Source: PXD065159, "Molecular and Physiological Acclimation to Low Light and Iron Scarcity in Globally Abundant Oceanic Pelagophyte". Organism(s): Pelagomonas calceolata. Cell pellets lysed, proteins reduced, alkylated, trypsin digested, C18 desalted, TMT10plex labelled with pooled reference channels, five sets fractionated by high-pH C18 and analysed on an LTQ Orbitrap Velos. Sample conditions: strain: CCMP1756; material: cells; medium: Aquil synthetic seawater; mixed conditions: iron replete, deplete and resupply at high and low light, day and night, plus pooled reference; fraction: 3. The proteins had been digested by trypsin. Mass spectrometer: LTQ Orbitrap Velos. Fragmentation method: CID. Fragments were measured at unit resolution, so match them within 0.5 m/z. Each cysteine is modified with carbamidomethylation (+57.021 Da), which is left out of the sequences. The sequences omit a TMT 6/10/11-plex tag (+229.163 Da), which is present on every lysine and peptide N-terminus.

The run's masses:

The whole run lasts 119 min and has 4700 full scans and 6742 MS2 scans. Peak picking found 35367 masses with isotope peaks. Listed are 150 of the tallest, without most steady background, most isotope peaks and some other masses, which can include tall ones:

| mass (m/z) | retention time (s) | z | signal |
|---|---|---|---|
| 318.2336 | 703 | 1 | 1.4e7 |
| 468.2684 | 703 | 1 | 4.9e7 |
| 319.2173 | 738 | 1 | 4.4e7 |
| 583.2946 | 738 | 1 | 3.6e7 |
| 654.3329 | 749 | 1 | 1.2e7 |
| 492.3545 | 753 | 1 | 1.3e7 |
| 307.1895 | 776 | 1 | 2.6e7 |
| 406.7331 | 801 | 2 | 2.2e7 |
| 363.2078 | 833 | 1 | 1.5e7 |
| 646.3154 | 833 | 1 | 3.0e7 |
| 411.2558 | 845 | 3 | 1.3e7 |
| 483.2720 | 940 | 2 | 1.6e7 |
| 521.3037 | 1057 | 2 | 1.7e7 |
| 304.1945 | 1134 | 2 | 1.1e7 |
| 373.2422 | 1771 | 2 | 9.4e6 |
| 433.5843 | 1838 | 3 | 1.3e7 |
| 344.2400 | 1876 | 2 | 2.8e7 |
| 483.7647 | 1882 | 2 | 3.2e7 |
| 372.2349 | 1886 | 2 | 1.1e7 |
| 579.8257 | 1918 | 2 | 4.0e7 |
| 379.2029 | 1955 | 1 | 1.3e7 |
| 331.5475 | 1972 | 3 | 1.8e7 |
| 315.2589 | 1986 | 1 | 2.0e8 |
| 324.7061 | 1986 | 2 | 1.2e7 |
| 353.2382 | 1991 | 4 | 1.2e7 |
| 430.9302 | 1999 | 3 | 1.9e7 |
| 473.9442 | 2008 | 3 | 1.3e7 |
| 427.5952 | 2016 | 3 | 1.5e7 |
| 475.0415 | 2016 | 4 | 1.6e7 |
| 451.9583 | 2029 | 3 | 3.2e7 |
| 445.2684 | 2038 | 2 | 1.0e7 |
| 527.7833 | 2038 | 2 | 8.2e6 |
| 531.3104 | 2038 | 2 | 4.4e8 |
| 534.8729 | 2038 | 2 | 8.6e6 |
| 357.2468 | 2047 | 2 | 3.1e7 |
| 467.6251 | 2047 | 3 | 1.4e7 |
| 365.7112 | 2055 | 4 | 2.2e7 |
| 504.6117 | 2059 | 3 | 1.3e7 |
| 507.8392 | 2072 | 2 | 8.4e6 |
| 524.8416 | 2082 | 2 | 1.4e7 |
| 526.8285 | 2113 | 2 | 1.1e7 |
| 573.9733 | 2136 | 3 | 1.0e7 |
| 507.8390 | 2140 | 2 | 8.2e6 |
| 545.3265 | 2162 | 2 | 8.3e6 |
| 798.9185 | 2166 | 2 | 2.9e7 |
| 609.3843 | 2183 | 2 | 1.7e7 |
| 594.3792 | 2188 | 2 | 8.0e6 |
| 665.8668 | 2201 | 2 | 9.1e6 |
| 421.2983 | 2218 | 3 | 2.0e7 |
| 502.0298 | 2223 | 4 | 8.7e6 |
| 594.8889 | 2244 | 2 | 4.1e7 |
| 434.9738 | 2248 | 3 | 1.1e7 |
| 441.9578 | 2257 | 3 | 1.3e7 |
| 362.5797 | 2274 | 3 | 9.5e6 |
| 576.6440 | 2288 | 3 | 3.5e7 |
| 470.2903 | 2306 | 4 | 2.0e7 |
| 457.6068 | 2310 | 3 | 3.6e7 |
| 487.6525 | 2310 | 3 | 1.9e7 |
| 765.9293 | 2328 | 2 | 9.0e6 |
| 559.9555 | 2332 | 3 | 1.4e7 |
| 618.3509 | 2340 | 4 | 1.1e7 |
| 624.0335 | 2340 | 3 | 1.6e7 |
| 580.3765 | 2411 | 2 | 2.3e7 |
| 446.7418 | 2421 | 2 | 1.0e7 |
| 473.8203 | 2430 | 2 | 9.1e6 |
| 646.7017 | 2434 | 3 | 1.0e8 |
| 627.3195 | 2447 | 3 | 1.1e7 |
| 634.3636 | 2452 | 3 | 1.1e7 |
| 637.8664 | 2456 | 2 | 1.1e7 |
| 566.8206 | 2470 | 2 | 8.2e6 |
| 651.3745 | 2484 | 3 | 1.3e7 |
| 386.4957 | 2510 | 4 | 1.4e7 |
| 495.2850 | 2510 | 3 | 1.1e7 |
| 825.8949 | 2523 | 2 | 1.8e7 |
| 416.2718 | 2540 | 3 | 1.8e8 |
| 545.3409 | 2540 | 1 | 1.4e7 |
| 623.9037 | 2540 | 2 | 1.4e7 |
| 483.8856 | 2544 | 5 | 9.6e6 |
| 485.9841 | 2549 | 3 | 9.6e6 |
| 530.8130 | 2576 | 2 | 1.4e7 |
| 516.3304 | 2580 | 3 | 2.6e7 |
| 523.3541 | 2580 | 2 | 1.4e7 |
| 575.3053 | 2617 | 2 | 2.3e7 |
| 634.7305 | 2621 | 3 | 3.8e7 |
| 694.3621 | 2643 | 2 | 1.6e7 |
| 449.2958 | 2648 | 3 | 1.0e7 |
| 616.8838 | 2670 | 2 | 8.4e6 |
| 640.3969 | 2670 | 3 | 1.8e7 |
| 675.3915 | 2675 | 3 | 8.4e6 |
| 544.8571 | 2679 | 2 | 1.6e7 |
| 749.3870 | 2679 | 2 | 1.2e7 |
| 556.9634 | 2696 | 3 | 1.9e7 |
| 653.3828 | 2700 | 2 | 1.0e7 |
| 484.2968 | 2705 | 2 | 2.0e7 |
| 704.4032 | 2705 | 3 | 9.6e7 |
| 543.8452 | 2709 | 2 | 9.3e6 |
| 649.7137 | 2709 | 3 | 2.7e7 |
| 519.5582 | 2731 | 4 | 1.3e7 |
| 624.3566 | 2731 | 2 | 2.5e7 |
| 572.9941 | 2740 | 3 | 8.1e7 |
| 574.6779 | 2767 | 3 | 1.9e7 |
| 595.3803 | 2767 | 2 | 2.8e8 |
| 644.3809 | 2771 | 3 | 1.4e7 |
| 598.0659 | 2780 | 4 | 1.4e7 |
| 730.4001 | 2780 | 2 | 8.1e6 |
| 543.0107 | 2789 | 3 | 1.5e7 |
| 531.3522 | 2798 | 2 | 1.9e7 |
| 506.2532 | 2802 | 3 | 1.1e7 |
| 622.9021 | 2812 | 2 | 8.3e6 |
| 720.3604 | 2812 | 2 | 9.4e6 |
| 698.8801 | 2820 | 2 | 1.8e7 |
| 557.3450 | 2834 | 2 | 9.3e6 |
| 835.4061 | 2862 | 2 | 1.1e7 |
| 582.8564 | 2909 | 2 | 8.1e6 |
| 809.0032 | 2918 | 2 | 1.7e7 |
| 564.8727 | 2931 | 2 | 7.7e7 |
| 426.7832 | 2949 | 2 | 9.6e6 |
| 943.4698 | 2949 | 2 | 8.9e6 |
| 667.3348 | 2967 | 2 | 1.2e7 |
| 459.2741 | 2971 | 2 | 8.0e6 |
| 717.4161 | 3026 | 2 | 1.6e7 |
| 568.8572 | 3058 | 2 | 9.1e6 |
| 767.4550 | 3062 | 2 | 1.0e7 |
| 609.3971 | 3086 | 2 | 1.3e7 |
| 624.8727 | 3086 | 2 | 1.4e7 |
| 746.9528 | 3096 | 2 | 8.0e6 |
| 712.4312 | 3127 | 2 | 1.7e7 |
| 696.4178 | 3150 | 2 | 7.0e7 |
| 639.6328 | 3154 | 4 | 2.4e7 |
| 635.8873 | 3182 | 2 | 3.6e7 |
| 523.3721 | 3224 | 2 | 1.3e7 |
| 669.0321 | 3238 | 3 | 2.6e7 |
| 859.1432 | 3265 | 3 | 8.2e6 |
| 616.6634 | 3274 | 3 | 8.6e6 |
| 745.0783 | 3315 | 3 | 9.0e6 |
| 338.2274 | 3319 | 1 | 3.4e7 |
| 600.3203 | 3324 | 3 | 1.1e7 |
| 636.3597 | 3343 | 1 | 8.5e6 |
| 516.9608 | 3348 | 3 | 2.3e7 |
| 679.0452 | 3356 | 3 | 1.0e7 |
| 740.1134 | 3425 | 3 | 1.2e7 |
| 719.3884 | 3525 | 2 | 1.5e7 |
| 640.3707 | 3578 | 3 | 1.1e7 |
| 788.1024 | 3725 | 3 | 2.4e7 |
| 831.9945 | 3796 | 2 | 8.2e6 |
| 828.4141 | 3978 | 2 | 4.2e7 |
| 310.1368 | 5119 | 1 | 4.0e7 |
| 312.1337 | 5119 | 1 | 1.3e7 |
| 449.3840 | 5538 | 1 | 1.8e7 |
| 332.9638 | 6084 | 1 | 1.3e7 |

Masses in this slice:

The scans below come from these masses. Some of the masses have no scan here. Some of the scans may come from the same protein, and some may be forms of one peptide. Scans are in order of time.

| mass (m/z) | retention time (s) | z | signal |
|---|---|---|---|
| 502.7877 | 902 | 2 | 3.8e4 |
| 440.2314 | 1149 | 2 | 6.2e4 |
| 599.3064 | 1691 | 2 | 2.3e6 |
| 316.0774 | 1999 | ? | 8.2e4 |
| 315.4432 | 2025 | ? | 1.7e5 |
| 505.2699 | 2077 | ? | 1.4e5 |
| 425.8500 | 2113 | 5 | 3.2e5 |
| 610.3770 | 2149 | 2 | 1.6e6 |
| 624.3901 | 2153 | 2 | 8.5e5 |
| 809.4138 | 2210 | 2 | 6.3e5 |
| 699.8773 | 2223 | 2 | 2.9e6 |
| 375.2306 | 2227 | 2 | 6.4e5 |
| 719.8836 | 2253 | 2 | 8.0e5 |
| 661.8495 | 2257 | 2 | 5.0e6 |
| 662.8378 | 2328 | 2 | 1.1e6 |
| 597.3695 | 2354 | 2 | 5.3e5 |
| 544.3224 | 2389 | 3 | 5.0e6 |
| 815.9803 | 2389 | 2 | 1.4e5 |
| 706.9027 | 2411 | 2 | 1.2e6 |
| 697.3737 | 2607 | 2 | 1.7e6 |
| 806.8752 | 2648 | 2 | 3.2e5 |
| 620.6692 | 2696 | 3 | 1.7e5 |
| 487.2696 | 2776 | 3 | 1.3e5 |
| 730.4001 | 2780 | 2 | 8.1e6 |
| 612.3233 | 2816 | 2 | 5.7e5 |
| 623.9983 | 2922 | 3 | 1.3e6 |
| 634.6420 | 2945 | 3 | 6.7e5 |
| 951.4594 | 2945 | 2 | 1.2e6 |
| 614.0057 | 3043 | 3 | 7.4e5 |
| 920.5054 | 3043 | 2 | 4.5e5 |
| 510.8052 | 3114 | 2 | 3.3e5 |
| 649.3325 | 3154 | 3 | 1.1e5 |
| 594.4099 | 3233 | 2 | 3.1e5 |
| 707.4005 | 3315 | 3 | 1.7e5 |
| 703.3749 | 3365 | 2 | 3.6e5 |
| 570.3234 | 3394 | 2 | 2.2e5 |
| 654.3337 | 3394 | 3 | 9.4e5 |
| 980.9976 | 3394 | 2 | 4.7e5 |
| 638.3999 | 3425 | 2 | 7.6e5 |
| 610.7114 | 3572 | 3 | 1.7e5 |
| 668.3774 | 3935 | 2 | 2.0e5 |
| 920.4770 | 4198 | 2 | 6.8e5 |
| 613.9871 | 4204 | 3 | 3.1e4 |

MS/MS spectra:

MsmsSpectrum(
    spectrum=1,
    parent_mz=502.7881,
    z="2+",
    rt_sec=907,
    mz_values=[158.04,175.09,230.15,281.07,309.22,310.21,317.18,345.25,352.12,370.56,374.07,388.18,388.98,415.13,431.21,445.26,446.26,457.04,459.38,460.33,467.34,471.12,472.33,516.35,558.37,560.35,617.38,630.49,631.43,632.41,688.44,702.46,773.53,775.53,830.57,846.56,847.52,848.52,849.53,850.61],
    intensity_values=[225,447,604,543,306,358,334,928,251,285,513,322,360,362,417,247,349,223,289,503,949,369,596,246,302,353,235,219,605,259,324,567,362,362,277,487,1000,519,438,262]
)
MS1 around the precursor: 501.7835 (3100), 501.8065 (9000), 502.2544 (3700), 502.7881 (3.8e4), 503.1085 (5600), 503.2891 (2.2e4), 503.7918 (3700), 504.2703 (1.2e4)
Putative peptide: SATAAAAGR (confidence 99%)
Source protein: Uncharacterized protein (PECAL_5P24110, A0A8J2T0I8)
Peak labels:
b5 631.43
b6 702.46
y1 175.09
b7 773.53
b4 560.35
b1 317.18
y8 688.44
b2 388.18
y7(2+) 309.22
b8 830.57
b5 isotope 632.41
y5 445.26
y6 516.35
y7 617.38
y1-NH3 158.04

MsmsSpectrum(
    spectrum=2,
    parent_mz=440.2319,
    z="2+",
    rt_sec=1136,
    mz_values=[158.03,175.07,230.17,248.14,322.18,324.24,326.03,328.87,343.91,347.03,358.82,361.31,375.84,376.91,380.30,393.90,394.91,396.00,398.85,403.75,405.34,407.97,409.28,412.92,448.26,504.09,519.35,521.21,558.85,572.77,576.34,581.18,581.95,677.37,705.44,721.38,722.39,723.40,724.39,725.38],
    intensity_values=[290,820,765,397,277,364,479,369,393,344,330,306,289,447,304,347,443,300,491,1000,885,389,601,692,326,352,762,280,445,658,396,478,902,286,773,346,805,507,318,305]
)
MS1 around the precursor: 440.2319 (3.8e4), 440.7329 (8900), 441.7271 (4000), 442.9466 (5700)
Putative peptide: unidentified

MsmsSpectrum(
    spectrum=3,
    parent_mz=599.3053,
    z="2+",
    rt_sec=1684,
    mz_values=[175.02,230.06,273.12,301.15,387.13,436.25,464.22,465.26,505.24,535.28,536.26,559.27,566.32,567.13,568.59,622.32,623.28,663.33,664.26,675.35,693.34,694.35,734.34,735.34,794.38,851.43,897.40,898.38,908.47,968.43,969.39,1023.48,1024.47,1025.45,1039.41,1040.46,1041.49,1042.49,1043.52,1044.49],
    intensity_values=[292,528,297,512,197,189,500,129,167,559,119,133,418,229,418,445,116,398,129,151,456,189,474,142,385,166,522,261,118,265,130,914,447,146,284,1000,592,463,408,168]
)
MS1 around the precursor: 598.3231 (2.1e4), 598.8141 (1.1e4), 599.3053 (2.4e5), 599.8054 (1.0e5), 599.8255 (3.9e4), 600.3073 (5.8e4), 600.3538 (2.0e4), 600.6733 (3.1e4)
Putative peptide: AYASATGGDR (confidence 99%)
Source protein: Acetohydroxy-acid reductoisomerase (PCAL00307_LOCUS5007, A0A7S4E4Z7)
Peak labels:
b9 1023.48
b3 535.28
y9 897.40
b1 301.15
b2 464.22
y8 734.34
b5 693.34
b9 isotope 1024.47
b4 622.32
y7 663.33
b6 794.38
y2-NH3 or a1 273.12
y1 175.02
y9 isotope 898.38
y4-NH3 387.13
b5 isotope 694.35
a2 436.25
y5 505.24
b7 851.43
b5-H2O 675.35
y8 isotope 735.34
y6-NH3 559.27
b2 isotope 465.26
y7 isotope 664.26
b3 isotope 536.26
b8 908.47
b4 isotope 623.28

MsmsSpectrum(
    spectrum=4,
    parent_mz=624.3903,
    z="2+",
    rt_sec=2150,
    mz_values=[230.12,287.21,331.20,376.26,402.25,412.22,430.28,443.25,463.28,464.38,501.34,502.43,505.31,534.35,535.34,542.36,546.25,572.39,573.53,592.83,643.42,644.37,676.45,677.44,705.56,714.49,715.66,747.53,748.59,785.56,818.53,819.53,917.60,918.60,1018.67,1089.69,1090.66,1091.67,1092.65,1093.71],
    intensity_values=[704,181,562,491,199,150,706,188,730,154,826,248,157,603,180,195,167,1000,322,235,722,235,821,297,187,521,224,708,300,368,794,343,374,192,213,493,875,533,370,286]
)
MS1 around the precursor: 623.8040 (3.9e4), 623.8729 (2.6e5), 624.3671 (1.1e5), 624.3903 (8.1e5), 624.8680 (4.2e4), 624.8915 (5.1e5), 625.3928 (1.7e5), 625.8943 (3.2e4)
Putative peptide: TVAAAAASK (confidence 99%)
Source protein: Sec1 family domain-containing protein 1 (PECAL_4P27680, A0A8J2SXQ4)
Peak labels:
b4 572.39
b3 501.34
y5 676.45
y7 818.53
y2 463.28
b5 643.42
y6 747.53
b2 430.28
y3 534.35
b1 331.20
b6 714.49
y1 376.26
y8 917.60
b7 785.56
y7 isotope 819.53
b4 isotope 573.53
y6 isotope 748.59
y5 isotope 677.44
b3 isotope 502.43
b5 isotope 644.37
b6 isotope 715.66
a2 402.25
y8 isotope 918.60
y3 isotope 535.34
y2 isotope 464.38
b2-H2O 412.22

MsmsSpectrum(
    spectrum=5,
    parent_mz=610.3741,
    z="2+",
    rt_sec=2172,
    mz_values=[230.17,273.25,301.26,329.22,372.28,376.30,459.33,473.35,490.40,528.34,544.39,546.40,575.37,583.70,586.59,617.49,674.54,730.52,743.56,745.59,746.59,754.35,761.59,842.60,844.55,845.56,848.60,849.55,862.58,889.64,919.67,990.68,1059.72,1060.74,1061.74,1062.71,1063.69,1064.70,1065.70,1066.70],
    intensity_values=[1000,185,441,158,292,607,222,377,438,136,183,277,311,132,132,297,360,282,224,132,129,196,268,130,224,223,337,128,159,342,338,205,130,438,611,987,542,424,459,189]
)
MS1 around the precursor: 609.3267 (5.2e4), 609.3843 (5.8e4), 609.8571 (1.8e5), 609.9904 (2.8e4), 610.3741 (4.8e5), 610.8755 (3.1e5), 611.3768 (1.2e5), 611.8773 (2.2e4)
Putative peptide: AASSALNK (confidence 99%)
Source protein: Glycine cleavage system P protein (PCAL00307_LOCUS17390, A0A7S4A344)
Peak labels:
y1 376.30
b1 301.26
y2 490.40
y2-NH3 473.35
y4 674.54
y7 919.67
y6 848.60
b5 617.49
b2 372.28
b6 730.52
b4 546.40
y5 761.59
b7 844.55
y5-H2O 743.56
b3 459.33
a1 273.25
b4-H2O 528.34
y6 isotope 849.55

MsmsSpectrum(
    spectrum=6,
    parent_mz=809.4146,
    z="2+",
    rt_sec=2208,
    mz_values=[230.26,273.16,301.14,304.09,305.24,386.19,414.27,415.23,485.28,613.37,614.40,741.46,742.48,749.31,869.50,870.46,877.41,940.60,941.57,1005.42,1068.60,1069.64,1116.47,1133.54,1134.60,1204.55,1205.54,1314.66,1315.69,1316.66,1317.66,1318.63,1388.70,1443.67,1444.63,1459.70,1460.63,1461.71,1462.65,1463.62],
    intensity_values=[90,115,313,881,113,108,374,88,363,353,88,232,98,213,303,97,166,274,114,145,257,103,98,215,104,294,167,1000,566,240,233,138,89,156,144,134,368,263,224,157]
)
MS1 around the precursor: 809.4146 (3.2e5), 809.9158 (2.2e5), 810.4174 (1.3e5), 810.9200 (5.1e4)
Putative peptide: ALAQQQAQMDER (confidence 99%)
Source protein: histone acetyltransferase (PECAL_5P09790, A0A8J2ST16)
Peak labels:
b10 1314.66
y2 304.09
b10 isotope 1315.69
b2 414.27
b3 485.28
b4 613.37
b1 301.14
b6 869.50
y10 1204.55
b7 940.60
b8 1068.60
y11 1317.66
b5 741.46
y9 1133.54
y6 749.31
y10 isotope 1205.54
y7 877.41
b11 1443.67
y8 1005.42
b11 isotope 1444.63
y11 isotope 1318.63
a1 273.16
b7 isotope 941.57
a2 386.19
y9 isotope 1134.60
b8 isotope 1069.64
b5 isotope 742.48
y9-NH3 1116.47
b6 isotope 870.46
b2 isotope 415.23
b4 isotope 614.40

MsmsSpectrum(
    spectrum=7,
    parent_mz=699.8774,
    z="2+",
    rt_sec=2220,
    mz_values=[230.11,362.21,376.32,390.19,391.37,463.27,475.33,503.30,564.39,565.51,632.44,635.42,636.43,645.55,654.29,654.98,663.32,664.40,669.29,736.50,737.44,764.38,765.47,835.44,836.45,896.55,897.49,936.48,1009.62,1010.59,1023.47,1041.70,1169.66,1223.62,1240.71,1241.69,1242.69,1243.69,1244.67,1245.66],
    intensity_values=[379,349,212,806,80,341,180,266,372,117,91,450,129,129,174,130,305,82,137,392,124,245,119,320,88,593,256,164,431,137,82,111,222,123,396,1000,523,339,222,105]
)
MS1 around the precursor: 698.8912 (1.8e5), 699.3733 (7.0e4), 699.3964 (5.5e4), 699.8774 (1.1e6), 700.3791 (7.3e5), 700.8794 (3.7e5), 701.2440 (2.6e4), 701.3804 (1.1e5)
Putative peptide: CICTATSK (confidence 99%)
Source protein: Large ribosomal subunit protein uL18 C-terminal eukaryotes domain-containing protein (PECAL_2P09390, A0A8J2SCH1)
Peak labels:
b1 390.19
y6 896.55
y4 635.42
y7 1009.62
y5 736.50
y3 564.39
a1 362.21
y2 463.27
b5 835.44
b3 663.32
b2 503.30
y6 isotope 897.49
b4 764.38
y1 376.32
a2 475.33
b6 936.48
y7 isotope 1010.59
y4 isotope 636.43
y5 isotope 737.44
b4 isotope 765.47
y3 isotope 565.51
b5 isotope 836.45
b3 isotope 664.40
b7 1023.47
b1 isotope 391.37

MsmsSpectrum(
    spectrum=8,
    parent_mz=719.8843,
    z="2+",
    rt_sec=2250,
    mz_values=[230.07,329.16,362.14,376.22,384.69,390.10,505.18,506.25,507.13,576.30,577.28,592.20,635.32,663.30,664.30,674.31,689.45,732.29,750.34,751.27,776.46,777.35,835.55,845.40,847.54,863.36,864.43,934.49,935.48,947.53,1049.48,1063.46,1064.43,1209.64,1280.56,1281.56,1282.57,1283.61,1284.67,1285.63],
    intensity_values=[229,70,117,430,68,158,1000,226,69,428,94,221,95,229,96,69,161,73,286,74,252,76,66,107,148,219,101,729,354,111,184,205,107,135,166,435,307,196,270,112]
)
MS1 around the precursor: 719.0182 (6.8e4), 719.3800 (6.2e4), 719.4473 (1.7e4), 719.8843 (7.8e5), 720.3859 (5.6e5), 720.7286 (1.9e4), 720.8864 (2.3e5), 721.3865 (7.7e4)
Putative peptide: CDSASIAEK (confidence 99%)
Source protein: Glycine cleavage system P protein (PCAL00307_LOCUS17390, A0A7S4A344)
Peak labels:
b2 or y2 505.18
y7 934.49
y1 376.22
y3 576.30
y7 isotope 935.48
b5 750.34
y5 776.46
b4 663.30
b3 592.20
b6 863.36
b8 1063.46
y8 1049.48
y4 689.45
b1 390.10
y6 847.54
a1 362.14
b6-H2O 845.40
b8 isotope 1064.43
b6 isotope 864.43
b4 isotope 664.30
y3 isotope 577.28
y5 isotope 777.35
b5 isotope 751.27
b5-H2O 732.29

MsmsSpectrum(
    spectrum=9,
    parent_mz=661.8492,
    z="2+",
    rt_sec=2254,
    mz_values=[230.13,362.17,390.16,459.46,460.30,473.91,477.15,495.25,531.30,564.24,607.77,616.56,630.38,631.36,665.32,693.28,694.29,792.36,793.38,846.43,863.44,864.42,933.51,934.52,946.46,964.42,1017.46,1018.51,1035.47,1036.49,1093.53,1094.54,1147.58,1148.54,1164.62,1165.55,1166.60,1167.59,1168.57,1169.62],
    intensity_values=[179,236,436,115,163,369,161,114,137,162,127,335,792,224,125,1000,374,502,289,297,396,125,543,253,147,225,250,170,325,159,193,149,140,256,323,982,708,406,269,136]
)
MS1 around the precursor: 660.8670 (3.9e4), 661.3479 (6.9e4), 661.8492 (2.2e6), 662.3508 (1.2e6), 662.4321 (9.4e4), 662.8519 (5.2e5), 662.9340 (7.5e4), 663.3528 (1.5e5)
Putative peptide: CSSEVATAIR (confidence 99%)
Source protein: 40S ribosomal protein S2 (PECAL_6P01960, A0A8J2T0C2)
Peak labels:
b4 693.28
y6 630.38
y9 933.51
b5 792.36
b1 390.16
b6 863.44
b4 isotope 694.29
b8 1035.47
y8 846.43
b5 isotope 793.38
b9 1148.54
y9 isotope 934.52
b8-H2O 1017.46
a1 362.17
b7 964.42
y6 isotope 631.36
b8-H2O isotope 1018.51
y4 460.30
b3 564.24
b2 477.15
b8 isotope 1036.49
b7-H2O 946.46
y5 531.30
b6 isotope 864.42
a4 665.32

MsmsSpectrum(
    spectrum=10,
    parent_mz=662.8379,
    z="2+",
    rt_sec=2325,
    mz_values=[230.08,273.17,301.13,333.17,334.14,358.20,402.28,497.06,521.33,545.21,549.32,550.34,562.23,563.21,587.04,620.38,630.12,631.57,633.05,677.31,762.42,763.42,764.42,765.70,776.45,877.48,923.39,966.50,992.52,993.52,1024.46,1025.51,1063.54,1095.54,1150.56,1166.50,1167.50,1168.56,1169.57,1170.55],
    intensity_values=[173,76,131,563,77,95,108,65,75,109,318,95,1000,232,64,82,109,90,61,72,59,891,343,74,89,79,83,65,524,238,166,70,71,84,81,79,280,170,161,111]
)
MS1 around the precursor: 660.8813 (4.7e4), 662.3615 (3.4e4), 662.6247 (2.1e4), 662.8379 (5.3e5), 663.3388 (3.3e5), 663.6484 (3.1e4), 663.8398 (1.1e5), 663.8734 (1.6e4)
Putative peptide: ATFVDNDASR (confidence 99%)
Source protein: Sec1 family domain-containing protein 1 (PECAL_4P27680, A0A8J2SXQ4)
Peak labels:
y5 562.23
b5 763.42
y3 333.17
b7 992.52
b5 isotope 764.42
b3 549.32
b7 isotope 993.52
y5 isotope 563.21
y9 1024.46
b1 301.13
y5-NH3 545.21
b2 402.28
b3 isotope 550.34
y7 776.45
y8 923.39
a4 620.38
b9 1150.56
b6 877.48
a1 273.17
a3 521.33
y6 677.31
b8 1063.54
y9 isotope 1025.51

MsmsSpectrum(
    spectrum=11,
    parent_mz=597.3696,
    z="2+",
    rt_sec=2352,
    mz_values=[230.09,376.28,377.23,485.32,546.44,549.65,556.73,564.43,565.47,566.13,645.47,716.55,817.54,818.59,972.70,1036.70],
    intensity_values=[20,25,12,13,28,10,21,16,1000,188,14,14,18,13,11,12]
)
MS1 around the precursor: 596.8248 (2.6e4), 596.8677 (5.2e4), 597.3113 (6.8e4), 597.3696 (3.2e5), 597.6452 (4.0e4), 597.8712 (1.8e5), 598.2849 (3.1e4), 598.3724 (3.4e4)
Putative peptide: M(+15.99)TAVGIK (confidence 90%)
Source protein: Acetohydroxy-acid reductoisomerase (PCAL00307_LOCUS5007, A0A7S4E4Z7)
Peak labels:
y3 546.44
y1 376.28

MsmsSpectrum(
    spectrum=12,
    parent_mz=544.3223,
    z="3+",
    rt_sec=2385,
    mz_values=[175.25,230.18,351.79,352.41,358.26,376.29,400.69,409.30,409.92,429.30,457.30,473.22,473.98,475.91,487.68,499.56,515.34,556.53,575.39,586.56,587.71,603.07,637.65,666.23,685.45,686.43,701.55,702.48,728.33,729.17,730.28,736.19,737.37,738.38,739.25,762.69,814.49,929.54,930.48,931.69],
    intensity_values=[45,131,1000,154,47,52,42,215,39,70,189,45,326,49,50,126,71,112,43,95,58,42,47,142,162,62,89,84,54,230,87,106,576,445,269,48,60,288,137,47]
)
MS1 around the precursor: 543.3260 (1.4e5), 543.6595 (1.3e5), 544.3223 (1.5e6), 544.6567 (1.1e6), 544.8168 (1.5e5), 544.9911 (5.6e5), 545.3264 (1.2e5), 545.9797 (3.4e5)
Putative peptide: AGVVEEDVAKR (confidence 99%)
Source protein: Glycine cleavage system P protein (PCAL00307_LOCUS17390, A0A7S4A344)
Peak labels:
y4(2+) 351.79
y6(2+) 473.98
b7 929.54
b10(2+) 729.17
y5(2+) 409.30
b3 457.30
b5 685.45
y10(2+) 666.23
b7 isotope 930.48
b4 556.53
y4 702.48
a3 429.30
b5 isotope 686.43
b6 814.49
b2 358.26
y9(2+) 637.65
y1 175.25

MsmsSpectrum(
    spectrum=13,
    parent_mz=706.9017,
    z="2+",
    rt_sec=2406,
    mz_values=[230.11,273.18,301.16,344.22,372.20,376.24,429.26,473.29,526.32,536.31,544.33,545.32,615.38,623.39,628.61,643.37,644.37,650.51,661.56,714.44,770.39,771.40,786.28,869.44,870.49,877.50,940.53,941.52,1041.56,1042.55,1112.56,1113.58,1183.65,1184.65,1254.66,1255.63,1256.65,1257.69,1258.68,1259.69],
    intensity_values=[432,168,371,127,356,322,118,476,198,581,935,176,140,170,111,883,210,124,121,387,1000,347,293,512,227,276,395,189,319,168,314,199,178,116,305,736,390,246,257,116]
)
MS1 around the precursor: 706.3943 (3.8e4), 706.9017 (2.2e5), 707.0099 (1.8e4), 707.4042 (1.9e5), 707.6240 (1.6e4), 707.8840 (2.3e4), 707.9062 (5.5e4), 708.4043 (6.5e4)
Putative peptide: AATAVAYCK (confidence 99%)
Source protein: 30S ribosomal protein S9, chloroplastic (PCAL00307_LOCUS3492, A0A7S3ZMH9)
Peak labels:
y4 770.39
b4 544.33
b5 643.37
y2 536.31
y5 869.44
b3 473.29
y6 940.53
b6 714.44
b1 301.16
b2 372.20
y4 isotope 771.40
y1 376.24
y7 1041.56
y8 1112.56
b7 877.50
y5 isotope 870.49
b5 isotope 644.37
y8 isotope 1113.58
b4-H2O 526.32
y6 isotope 941.52
b4 isotope 545.32
a1 273.18
y7 isotope 1042.55
a5 615.38
a2 344.22

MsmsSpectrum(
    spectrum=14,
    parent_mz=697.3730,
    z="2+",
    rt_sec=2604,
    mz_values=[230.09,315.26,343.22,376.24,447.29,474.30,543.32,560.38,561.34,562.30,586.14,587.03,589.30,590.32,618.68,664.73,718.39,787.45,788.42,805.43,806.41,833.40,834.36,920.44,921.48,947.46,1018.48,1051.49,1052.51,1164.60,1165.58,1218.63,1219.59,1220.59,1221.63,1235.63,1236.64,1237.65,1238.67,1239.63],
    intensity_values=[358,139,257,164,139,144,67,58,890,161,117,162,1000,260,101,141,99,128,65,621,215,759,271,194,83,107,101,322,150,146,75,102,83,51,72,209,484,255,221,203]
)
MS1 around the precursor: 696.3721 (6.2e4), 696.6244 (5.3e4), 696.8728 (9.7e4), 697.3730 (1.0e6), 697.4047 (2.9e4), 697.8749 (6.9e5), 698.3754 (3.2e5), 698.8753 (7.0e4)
Putative peptide: LMDEDNAK (confidence 99%)
Source protein: Large ribosomal subunit protein uL18 C-terminal eukaryotes domain-containing protein (PECAL_2P09390, A0A8J2SCH1)
Peak labels:
b3 589.30
y3 or a3 561.34
b5 833.40
y5 805.43
y7 1051.49
b5 isotope 834.36
b3 isotope 590.32
b1 343.22
y5 isotope 806.41
y6 920.44
y1 376.24
y7 isotope 1052.51
b2 474.30
y2 447.29
a1 315.26
y5-H2O 787.45
b6 947.46
b7 1018.48
b4 718.39
y6 isotope 921.48
y3-H2O 543.32

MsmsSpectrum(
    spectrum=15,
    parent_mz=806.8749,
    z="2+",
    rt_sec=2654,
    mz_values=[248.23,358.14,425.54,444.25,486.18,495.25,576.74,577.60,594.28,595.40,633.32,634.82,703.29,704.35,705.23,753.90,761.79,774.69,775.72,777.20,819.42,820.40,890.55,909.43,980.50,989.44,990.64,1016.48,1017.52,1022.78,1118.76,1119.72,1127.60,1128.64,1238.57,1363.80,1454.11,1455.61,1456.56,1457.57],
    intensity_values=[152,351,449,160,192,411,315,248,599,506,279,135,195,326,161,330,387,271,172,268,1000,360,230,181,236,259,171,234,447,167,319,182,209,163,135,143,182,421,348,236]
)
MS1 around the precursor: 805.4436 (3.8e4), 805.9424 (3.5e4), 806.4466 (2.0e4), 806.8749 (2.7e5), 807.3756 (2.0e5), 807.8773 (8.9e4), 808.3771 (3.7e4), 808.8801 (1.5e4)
Putative peptide: QQFADAVECCR (confidence 99%)
Source protein: Vta1/callose synthase N-terminal domain-containing protein (PCAL00307_LOCUS5143, A0A6S8SAB8)
Peak labels:
b5 819.42
y3 495.25
b5 isotope 820.40
b1 358.14
b4 704.35
b8 1118.76
b3 633.32
y6-NH3 777.20
b7 989.44
y8 980.50
b6 890.55
y9 1127.60
b2 486.18
b8 isotope 1119.72
y7 909.43
y9 isotope 1128.64
b4 isotope 705.23
y10-NH3 1238.57

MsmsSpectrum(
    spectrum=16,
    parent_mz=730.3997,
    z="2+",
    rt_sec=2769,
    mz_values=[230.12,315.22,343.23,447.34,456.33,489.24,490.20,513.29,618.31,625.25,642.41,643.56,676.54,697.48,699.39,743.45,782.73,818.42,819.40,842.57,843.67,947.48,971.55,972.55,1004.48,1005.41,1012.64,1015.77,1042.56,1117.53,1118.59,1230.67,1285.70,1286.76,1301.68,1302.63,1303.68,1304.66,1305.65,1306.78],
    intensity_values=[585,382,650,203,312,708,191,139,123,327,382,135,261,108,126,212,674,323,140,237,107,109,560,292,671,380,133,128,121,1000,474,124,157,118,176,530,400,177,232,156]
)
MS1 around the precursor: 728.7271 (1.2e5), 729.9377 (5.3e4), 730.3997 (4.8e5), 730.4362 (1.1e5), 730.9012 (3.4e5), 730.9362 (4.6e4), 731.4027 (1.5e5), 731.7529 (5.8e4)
Putative peptide: IIGETVEANER (confidence 99%)
Source protein: Glycine cleavage system P protein (PCAL00307_LOCUS17390, A0A7S4A344)
Peak labels:
y10 1117.53
y4 489.24
y9 1004.48
b1 343.23
b7 971.55
y10 isotope 1118.59
b4 642.41
a1 315.22
y9 isotope 1005.41
y7 818.42
b2 456.33
b7 isotope 972.55
b6 842.57
b5 743.45
y4 isotope 490.20
b10 1285.70
y7 isotope 819.40
b3 513.29
b4 isotope 643.56
y6-H2O 699.39
y5 618.31
b8 1042.56
b10 isotope 1286.76
y8 947.48
b6 isotope 843.67

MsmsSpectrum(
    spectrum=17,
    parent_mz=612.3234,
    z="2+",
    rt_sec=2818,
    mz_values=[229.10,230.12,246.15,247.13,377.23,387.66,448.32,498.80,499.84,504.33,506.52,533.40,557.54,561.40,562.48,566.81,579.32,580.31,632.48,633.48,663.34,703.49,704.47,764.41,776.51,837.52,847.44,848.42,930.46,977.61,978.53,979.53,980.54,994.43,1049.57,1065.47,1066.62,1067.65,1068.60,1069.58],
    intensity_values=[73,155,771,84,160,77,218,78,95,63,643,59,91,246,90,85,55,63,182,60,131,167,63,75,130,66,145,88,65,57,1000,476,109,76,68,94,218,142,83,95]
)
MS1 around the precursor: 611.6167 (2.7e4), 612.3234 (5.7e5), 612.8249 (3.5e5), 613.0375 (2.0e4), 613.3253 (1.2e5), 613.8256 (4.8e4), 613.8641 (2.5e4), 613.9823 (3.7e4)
Putative peptide: FAIAACDAR (confidence 99%)
Source protein: Vta1/callose synthase N-terminal domain-containing protein (PCAL00307_LOCUS5143, A0A6S8SAB8)
Peak labels:
b7 978.53
y2 246.15
b7 isotope 979.53
b3 561.40
b2 448.32
b4 632.48
b5 703.49
b1 377.23
y8 847.44
y6 663.34
y7 776.51
b3 isotope 562.48
y8 isotope 848.42
y2-NH3 229.10
b8 1049.57
y4-NH3 504.33
b5 isotope 704.47
b4 isotope 633.48
a3 533.40

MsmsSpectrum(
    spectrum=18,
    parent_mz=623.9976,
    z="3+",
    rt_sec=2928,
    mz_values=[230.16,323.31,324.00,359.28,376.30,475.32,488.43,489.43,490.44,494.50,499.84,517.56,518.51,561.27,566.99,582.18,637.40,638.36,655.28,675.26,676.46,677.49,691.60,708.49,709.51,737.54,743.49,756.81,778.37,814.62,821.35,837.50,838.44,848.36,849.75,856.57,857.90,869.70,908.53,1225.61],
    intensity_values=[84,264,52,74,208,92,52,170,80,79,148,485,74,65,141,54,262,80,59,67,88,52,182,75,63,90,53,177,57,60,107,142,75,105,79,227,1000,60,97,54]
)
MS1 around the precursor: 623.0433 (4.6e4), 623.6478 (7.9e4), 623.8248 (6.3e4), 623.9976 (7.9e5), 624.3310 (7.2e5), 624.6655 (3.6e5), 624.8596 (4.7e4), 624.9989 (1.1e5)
Putative peptide: EYDAEAMADRIK (confidence 99%)
Source protein: Large ribosomal subunit protein uL18 C-terminal eukaryotes domain-containing protein (PECAL_2P09390, A0A8J2SCH1)
Peak labels:
y7(2+) 517.56
y3(2+) 323.31
b3 637.40
y1 376.30
b10(2+) 691.60
y11(2+) 756.81
y2 489.43
b5 837.50
b6 908.53
b3 isotope 638.36
a2 494.50
b4 708.49
b5 isotope 838.44
b1 359.28
y10(2+) 675.26
y5-NH3 814.62
y8(2+) 582.18
b9 1225.61
y4-NH3 743.49

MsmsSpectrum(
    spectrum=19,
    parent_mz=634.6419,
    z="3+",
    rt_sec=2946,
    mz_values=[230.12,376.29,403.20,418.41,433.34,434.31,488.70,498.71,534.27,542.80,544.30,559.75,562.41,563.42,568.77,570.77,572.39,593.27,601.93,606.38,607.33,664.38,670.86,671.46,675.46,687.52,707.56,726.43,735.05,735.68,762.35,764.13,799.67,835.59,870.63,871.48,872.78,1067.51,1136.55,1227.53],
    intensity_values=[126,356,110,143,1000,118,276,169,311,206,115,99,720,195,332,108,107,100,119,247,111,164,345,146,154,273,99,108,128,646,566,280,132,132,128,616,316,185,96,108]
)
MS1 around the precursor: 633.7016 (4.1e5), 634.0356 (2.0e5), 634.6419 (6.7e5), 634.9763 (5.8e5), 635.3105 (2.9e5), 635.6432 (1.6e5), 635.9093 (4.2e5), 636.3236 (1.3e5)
Putative peptide: SEFADGCACLEGK (confidence 99%)
Source protein: Acetohydroxy-acid reductoisomerase (PCAL00307_LOCUS5007, A0A7S4E4Z7)
Peak labels:
y2 433.34
y3 562.41
b11(2+) 735.68
y1 376.29
b10(2+) 670.86
b12(2+) 764.13
y3 isotope 563.42
b8 1067.51
b7(2+) 498.71
b4 664.38
y4 675.46
y5(2+) or a2 418.41
y5 835.59
y2 isotope 434.31
y3-H2O 544.30
b11-H2O(2+) 726.43
b9 1227.53
b3 593.27

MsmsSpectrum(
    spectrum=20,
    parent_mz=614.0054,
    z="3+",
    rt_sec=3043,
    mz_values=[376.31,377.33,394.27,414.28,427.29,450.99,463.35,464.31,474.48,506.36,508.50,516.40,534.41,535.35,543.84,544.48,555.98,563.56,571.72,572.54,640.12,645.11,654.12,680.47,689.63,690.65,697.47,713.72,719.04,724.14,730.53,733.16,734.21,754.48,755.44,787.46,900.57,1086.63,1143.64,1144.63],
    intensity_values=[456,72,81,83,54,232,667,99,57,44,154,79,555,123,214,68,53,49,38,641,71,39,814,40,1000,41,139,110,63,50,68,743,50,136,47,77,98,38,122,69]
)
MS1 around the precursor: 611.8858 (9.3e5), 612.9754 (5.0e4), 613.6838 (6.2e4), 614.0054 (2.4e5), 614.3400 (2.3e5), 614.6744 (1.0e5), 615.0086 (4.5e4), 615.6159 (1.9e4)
Putative peptide: MIQQGIDAGYASK (confidence 99%)
Source protein: Acetohydroxy-acid reductoisomerase (PCAL00307_LOCUS5007, A0A7S4E4Z7)
Peak labels:
b11(2+) 689.63
b10(2+) 654.12
b12(2+) 733.16
y2 463.35
b9(2+) 572.54
y3 534.41
y1 376.31
b6(2+) 450.99
b8(2+) 543.84
b7(2+) 508.50
y4 697.47
y5 754.48
y3 isotope 535.35
b9 1143.64
y2 isotope 464.31
b6 900.57
b5(2+) 394.27
y3-H2O 516.40
b5 787.46
y1 isotope 377.33
b9 isotope 1144.63
b4 730.53
b2 474.48
y9(2+) 555.98
y5 isotope 755.44
b8 1086.63

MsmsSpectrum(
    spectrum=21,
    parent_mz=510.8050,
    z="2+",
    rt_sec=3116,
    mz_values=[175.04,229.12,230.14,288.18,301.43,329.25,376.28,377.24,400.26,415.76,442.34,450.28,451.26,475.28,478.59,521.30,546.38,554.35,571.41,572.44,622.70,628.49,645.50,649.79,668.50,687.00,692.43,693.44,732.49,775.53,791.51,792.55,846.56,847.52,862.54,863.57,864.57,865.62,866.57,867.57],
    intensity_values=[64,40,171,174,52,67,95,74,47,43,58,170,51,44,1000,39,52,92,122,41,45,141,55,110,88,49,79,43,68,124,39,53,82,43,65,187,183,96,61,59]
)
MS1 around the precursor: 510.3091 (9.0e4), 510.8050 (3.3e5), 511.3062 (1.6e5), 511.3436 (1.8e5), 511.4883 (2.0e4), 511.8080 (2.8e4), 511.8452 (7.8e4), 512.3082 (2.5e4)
Putative peptide: VLEGFAR (confidence 90%)
Source protein: Sec1 family domain-containing protein 1 (PECAL_4P27680, A0A8J2SXQ4)
Peak labels:
y4 450.28
b4 628.49
b5 775.53
b3 571.41
y3-NH3 376.28
b3-NH3 554.35
b6 846.56
y6 692.43
b1 329.25
y1 175.04
b2 442.34
a1 301.43
y4 isotope 451.26
y6 isotope 693.44
b6 isotope 847.52
b3 isotope 572.44
y2-NH3 229.12

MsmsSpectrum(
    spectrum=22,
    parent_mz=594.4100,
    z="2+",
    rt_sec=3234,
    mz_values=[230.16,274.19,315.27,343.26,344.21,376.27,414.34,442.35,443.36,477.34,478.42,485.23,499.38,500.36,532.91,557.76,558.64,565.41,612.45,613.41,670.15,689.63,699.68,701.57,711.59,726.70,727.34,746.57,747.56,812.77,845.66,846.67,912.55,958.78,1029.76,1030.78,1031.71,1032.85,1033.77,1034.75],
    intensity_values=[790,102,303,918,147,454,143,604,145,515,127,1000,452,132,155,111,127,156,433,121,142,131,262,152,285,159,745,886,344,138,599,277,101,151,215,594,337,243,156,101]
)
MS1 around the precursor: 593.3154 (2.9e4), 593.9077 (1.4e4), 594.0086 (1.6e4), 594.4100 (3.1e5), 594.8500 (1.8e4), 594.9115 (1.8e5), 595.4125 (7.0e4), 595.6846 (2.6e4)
Putative peptide: LVGIVTK (confidence 99%)
Source protein: Inosine-5'-monophosphate dehydrogenase (PCAL00307_LOCUS10265, A0A7S3ZV33)
Peak labels:
b1 343.26
y5 746.57
b2 442.35
y6 845.66
y2 477.34
y1 376.27
b3 499.38
b4 612.45
y5 isotope 747.56
a1 315.27
b5 711.59
y6 isotope 846.67
b2 isotope 443.36
a2 414.34
b3 isotope 500.36
y4 689.63
y2 isotope 478.42
b4 isotope 613.41

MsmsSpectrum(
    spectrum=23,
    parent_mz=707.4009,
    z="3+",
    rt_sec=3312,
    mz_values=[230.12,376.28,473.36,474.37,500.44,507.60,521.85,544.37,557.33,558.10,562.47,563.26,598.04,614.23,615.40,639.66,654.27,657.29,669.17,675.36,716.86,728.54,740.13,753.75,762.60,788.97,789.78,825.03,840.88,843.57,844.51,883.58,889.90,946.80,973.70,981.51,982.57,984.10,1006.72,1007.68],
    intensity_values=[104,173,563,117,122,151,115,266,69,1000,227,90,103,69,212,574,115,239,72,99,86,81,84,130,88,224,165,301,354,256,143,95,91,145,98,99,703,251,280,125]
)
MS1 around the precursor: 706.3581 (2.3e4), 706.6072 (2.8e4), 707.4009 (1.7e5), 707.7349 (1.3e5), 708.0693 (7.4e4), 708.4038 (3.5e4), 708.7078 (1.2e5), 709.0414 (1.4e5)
Putative peptide: SGAVLADRDPFFAAPK (confidence 99%)
Source protein: MOSC domain-containing protein (PECAL_4P14270, A0A8J2SJM3)
Peak labels:
b9(2+) 558.10
y9(2+) 639.66
y2 473.36
y7 1006.72
y3 or b4 544.37
b7 843.57
b5 657.29
y12(2+) or b13(2+) 788.97
y4 615.40
y1 376.28
b7 isotope 844.51
b12(2+) 753.75
y7 isotope 1007.68
b8(2+) 500.44
y2 isotope 474.37
y5 762.60
b6 728.54

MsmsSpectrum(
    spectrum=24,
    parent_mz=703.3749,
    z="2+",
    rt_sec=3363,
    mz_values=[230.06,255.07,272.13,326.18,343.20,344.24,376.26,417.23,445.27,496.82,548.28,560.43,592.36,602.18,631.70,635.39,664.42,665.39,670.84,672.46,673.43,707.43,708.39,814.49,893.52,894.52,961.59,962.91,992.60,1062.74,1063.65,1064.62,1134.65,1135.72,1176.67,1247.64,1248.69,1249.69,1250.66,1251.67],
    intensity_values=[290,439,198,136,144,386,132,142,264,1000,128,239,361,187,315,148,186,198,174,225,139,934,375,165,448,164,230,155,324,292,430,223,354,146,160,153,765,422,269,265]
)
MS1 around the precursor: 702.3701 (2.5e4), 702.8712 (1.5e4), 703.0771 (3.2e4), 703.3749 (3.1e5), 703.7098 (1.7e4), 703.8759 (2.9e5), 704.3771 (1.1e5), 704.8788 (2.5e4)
Putative peptide: NTFDWVAAPR (confidence 99%)
Source protein: RNA helicase (PECAL_1P18390, A0A8J2SD65)
Peak labels:
b4 707.43
b5 893.52
b7 1063.65
b1 344.24
b4 isotope 708.39
b3 592.36
b8 1134.65
b6 992.60
y9 1062.74
b2 445.27
y8 961.59
b7 isotope 1064.62
y2 272.13
y7 814.49
b5 isotope 894.52
b8 isotope 1135.72
y3 343.20
a2 417.23
y3-NH3 326.18

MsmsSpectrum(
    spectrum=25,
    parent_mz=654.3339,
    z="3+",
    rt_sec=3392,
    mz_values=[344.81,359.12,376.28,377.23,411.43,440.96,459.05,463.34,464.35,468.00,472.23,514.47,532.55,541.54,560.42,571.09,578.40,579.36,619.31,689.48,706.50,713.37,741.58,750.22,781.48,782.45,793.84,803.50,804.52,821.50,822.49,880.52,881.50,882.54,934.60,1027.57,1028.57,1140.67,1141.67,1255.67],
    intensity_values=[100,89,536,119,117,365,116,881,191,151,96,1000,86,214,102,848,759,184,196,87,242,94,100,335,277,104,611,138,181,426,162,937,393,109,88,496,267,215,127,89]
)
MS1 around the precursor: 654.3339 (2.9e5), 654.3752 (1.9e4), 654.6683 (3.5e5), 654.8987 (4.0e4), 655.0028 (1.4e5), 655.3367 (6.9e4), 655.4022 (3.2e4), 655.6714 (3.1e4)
Putative peptide: DGSYEVFLDQDSK (confidence 99%)
Source protein: Calreticulin (PCAL00307_LOCUS4470, A0A7S4E3Y0)
Peak labels:
b7(2+) 514.47
b6 880.52
y2 463.34
b8(2+) 571.09
y3 578.40
b12(2+) 793.84
y1 376.28
b7 1027.57
y5 821.50
b6 isotope 881.50
b6(2+) 440.96
b11(2+) 750.22
b5 781.48
b7 isotope 1028.57
y4 706.50
b8 1140.67
y7(2+) 541.54
b9-H2O(2+) 619.31
y2 isotope 464.35
y3 isotope 579.36
y5-NH3 804.52
y5 isotope 822.49
y6(2+) 468.00
y5-H2O 803.50
b8 isotope 1141.67
y1 isotope 377.23
y5(2+) 411.43
y6-H2O(2+) 459.05
b5 isotope 782.45
y3-H2O 560.42
b9 1255.67
y6 934.60
y4-NH3 689.48
y7-H2O(2+) 532.55

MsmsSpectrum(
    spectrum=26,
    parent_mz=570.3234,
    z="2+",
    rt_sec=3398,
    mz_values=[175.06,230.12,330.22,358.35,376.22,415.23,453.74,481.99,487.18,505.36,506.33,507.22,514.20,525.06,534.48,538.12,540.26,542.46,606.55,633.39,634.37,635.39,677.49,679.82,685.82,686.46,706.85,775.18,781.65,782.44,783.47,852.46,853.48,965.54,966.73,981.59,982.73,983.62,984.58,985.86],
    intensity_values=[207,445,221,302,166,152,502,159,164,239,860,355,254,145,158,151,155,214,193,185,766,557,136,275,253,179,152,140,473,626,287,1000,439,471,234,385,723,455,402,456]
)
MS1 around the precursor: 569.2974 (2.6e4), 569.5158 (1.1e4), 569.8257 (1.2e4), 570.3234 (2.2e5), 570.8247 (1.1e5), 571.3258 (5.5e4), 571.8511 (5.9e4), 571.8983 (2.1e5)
Putative peptide: QFEFALR (confidence 99%)
Source protein: Dynein regulatory complex subunit 3 (PCAL00307_LOCUS2678, A0A7S3ZLM5)
Peak labels:
b5 852.46
y4 506.33
b3 634.37
y6 782.44
y5 635.39
b6 965.54
b5 isotope 853.48
y4 isotope 507.22
b1 358.35
y6 isotope 783.47
b2 505.36
b6 isotope 966.73
a1 330.22
y1 175.06
b2-H2O 487.18

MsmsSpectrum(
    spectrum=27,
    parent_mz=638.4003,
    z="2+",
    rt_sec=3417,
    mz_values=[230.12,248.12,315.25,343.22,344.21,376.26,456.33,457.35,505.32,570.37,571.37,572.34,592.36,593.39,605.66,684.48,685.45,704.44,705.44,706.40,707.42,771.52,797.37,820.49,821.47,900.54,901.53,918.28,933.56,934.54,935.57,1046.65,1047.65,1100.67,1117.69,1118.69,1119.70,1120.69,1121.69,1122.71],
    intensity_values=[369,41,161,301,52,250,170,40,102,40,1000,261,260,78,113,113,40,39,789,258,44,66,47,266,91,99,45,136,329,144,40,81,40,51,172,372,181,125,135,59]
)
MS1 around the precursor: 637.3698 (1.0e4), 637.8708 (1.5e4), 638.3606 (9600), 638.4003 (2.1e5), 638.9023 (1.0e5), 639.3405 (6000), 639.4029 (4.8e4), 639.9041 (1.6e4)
Putative peptide: ILDLSEK (confidence 99%)
Source protein: RNA helicase (PECAL_4P09080, A0A8J2SS98)
Peak labels:
b3 571.37
y4 705.44
y6 933.56
b1 343.22
y5 820.49
b3 isotope 572.34
y3 592.36
y4 isotope 706.40
y1 376.26
b2 456.33
a1 315.25
y6 isotope 934.54
b4 684.48
y2 505.32
b6 900.54
y5 isotope 821.47
y3 isotope 593.39
b5 771.52
b6 isotope 901.53
b4 isotope 685.45
b2 isotope 457.35

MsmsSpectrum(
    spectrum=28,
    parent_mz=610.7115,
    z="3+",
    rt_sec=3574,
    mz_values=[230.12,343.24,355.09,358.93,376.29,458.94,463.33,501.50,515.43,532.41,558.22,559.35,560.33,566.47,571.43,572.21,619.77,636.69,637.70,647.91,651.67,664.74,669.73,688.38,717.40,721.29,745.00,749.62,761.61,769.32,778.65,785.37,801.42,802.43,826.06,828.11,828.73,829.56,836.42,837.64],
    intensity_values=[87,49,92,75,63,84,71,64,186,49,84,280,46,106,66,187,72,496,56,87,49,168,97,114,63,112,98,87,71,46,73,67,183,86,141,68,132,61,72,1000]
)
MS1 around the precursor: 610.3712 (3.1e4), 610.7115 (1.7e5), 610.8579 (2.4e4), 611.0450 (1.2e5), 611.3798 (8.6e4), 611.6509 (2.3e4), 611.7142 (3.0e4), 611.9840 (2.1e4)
Putative peptide: LTDKLLGQLGASR (confidence 98%)
Source protein: Flavodoxin-like domain-containing protein (PCAL00307_LOCUS22210, A0A7S4A8R8)
Peak labels:
y10(2+) 636.69
b3 559.35
b6(2+) 572.21
b5(2+) 515.43
y8 801.42
b8(2+) 664.74
b12(2+) 828.73
y7 688.38
b9(2+) 721.29
b10(2+) 749.62
y8 isotope 802.43
b4(2+) 458.94
b1 343.24
b3 isotope 560.33

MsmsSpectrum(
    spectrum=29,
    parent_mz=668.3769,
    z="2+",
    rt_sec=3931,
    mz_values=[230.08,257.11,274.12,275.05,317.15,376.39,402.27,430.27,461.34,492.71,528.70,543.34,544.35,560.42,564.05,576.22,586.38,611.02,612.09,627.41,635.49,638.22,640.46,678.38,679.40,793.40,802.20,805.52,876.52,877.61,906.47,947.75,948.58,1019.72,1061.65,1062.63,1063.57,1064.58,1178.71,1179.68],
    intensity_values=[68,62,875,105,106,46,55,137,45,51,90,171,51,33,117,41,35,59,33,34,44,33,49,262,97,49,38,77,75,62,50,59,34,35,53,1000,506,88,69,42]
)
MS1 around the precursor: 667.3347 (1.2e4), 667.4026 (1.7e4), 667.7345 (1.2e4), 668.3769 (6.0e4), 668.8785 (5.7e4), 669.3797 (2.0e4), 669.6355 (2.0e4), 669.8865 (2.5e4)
Putative peptide: SILDFAADVR (confidence 99%)
Source protein: histone acetyltransferase (PECAL_5P09790, A0A8J2ST16)
Peak labels:
b8 1062.63
y2 274.12
b8 isotope 1063.57
y6 678.38
b3 543.34
b2 430.27
b1 317.15
y6 isotope 679.40
b5 805.52
b6 876.52
a2 402.27
b3 isotope 544.35
y8 906.47
b4-H2O 640.46
y7 793.40

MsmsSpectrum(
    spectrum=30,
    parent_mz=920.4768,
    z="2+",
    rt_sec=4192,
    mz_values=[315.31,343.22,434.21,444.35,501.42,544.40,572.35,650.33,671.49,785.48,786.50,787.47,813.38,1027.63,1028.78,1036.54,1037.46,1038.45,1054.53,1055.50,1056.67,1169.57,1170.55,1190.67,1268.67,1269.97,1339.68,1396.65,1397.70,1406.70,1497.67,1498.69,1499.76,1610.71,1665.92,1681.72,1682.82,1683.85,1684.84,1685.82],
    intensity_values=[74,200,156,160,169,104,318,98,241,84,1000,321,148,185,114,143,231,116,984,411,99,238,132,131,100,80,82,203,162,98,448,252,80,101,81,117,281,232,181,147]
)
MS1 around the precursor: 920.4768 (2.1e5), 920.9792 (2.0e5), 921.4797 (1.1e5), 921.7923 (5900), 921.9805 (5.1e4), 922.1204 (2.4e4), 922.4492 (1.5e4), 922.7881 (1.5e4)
Putative peptide: LTGAVDQLYSEMAGR (confidence 99%)
Source protein: Large ribosomal subunit protein eL20 domain-containing protein (PCAL00307_LOCUS1896, A0A7S3ZKT9)
Peak labels:
b6 786.50
y9 1054.53
y14 1497.67
y9 isotope 1055.50
b6 isotope 787.47
b4 572.35
y14 isotope 1498.69
b5 671.49
y10 1169.57
y9-NH3 1037.46
y13 1396.65
b1 343.22
b8 1027.63
b3 501.42
y13 isotope 1397.70
b2 444.35
y4 434.21
y7 813.38
y9-H2O 1036.54
y10 isotope 1170.55
b9 1190.67
y9-NH3 isotope 1038.45
b8 isotope 1028.78
a4 544.40
y11 1268.67
y6 650.33
b11 1406.70
y12 1339.68
b14 1665.92
a1 315.31

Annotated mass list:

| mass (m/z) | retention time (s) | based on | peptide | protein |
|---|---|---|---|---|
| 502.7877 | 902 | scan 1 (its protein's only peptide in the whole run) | SATAAAAGR | Uncharacterized protein (A0A8J2T0I8) (rests on one peptide) |
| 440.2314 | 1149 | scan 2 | unassigned | - |
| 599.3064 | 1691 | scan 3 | AYASATGGDR | Acetohydroxy-acid reductoisomerase (A0A7S4E4Z7) |
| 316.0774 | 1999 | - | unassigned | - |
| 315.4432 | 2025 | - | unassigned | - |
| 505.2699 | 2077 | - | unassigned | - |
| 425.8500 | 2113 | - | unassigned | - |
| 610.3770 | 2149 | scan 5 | AASSALNK | Glycine cleavage system P protein (A0A7S4A344) |
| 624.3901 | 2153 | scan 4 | TVAAAAASK | Sec1 family domain-containing protein 1 (A0A8J2SXQ4) |
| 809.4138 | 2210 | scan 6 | ALAQQQAQMDER | histone acetyltransferase (A0A8J2ST16) |
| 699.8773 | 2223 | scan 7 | CICTATSK | Large ribosomal subunit protein uL18 C-terminal eukaryotes domain-containing protein (A0A8J2SCH1) |
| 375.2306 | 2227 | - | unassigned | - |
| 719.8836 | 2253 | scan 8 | CDSASIAEK | Glycine cleavage system P protein (A0A7S4A344) |
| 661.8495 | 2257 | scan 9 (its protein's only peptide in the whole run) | CSSEVATAIR | 40S ribosomal protein S2 (A0A8J2T0C2) (rests on one peptide) |
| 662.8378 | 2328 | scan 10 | ATFVDNDASR | Sec1 family domain-containing protein 1 (A0A8J2SXQ4) |
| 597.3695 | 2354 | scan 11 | M(+15.99)TAVGIK | Acetohydroxy-acid reductoisomerase (A0A7S4E4Z7) |
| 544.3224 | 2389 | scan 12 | AGVVEEDVAKR | Glycine cleavage system P protein (A0A7S4A344) |
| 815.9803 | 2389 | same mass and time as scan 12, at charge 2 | AGVVEEDVAKR | Glycine cleavage system P protein (A0A7S4A344) |
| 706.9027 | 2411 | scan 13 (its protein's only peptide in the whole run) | AATAVAYCK | 30S ribosomal protein S9, chloroplastic (A0A7S3ZMH9) (rests on one peptide) |
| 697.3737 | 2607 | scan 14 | LMDEDNAK | Large ribosomal subunit protein uL18 C-terminal eukaryotes domain-containing protein (A0A8J2SCH1) |
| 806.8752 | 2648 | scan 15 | QQFADAVECCR | Vta1/callose synthase N-terminal domain-containing protein (A0A6S8SAB8) |
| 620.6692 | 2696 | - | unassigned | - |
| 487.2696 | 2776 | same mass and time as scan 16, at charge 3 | IIGETVEANER | Glycine cleavage system P protein (A0A7S4A344) |
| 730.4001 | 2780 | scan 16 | IIGETVEANER | Glycine cleavage system P protein (A0A7S4A344) |
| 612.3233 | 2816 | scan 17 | FAIAACDAR | Vta1/callose synthase N-terminal domain-containing protein (A0A6S8SAB8) |
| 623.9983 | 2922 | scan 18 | EYDAEAMADRIK | Large ribosomal subunit protein uL18 C-terminal eukaryotes domain-containing protein (A0A8J2SCH1) |
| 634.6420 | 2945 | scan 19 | SEFADGCACLEGK | Acetohydroxy-acid reductoisomerase (A0A7S4E4Z7) |
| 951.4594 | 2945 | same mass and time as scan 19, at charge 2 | SEFADGCACLEGK | Acetohydroxy-acid reductoisomerase (A0A7S4E4Z7) |
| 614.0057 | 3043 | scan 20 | MIQQGIDAGYASK | Acetohydroxy-acid reductoisomerase (A0A7S4E4Z7) |
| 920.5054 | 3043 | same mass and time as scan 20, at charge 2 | MIQQGIDAGYASK | Acetohydroxy-acid reductoisomerase (A0A7S4E4Z7) |
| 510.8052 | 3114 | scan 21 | VLEGFAR | Sec1 family domain-containing protein 1 (A0A8J2SXQ4) |
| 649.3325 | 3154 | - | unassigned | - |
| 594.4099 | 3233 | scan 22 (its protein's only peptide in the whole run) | LVGIVTK | Inosine-5'-monophosphate dehydrogenase (A0A7S3ZV33) (rests on one peptide) |
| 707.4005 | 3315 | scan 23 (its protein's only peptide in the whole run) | SGAVLADRDPFFAAPK | MOSC domain-containing protein (A0A8J2SJM3) (rests on one peptide) |
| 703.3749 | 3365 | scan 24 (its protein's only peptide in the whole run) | NTFDWVAAPR | RNA helicase (A0A8J2SD65) (rests on one peptide) |
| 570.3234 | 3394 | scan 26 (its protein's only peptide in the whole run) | QFEFALR | Dynein regulatory complex subunit 3 (A0A7S3ZLM5) (rests on one peptide) |
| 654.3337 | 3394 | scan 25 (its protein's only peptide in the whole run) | DGSYEVFLDQDSK | Calreticulin (A0A7S4E3Y0) (rests on one peptide) |
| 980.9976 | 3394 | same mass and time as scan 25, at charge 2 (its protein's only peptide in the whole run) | DGSYEVFLDQDSK | Calreticulin (A0A7S4E3Y0) (rests on one peptide) |
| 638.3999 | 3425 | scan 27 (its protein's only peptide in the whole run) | ILDLSEK | RNA helicase (A0A8J2SS98) (rests on one peptide) |
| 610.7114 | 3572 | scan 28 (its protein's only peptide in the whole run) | LTDKLLGQLGASR | Flavodoxin-like domain-containing protein (A0A7S4A8R8) (rests on one peptide) |
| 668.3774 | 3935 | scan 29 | SILDFAADVR | histone acetyltransferase (A0A8J2ST16) |
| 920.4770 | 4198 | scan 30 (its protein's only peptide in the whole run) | LTGAVDQLYSEMAGR | Large ribosomal subunit protein eL20 domain-containing protein (A0A7S3ZKT9) (rests on one peptide) |
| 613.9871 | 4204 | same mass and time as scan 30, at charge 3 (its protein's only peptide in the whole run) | LTGAVDQLYSEMAGR | Large ribosomal subunit protein eL20 domain-containing protein (A0A7S3ZKT9) (rests on one peptide) |

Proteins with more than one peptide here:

- Scans 3, 11, 19 and 20: 4 peptides of Acetohydroxy-acid reductoisomerase (PCAL00307_LOCUS5007, A0A7S4E4Z7). These scans cover residues 97-109, 264-273, 311-323 and 447-453 of its 584 residues.
- Scans 4, 10 and 21: 3 peptides of Sec1 family domain-containing protein 1 (PECAL_4P27680, A0A8J2SXQ4). These scans cover residues 114-120, 281-290 and 488-496 of its 607 residues.
- Scans 5, 8, 12 and 16: 4 peptides of Glycine cleavage system P protein (PCAL00307_LOCUS17390, A0A7S4A344). These scans cover residues 348-358, 419-426, 443-451 and 866-876 of its 1001 residues.
- Scans 6 and 29: 2 peptides of histone acetyltransferase (PECAL_5P09790, A0A8J2ST16). These scans cover residues 524-533 and 1291-1302 of its 1322 residues.
- Scans 7, 14 and 18: 3 peptides of Large ribosomal subunit protein uL18 C-terminal eukaryotes domain-containing protein (PECAL_2P09390, A0A8J2SCH1). These scans cover residues 74-81, 198-209 and 220-227 of its 321 residues.
- Scans 15 and 17: 2 peptides of Vta1/callose synthase N-terminal domain-containing protein (PCAL00307_LOCUS5143, A0A6S8SAB8). These scans cover residues 243-262 of its 279 residues.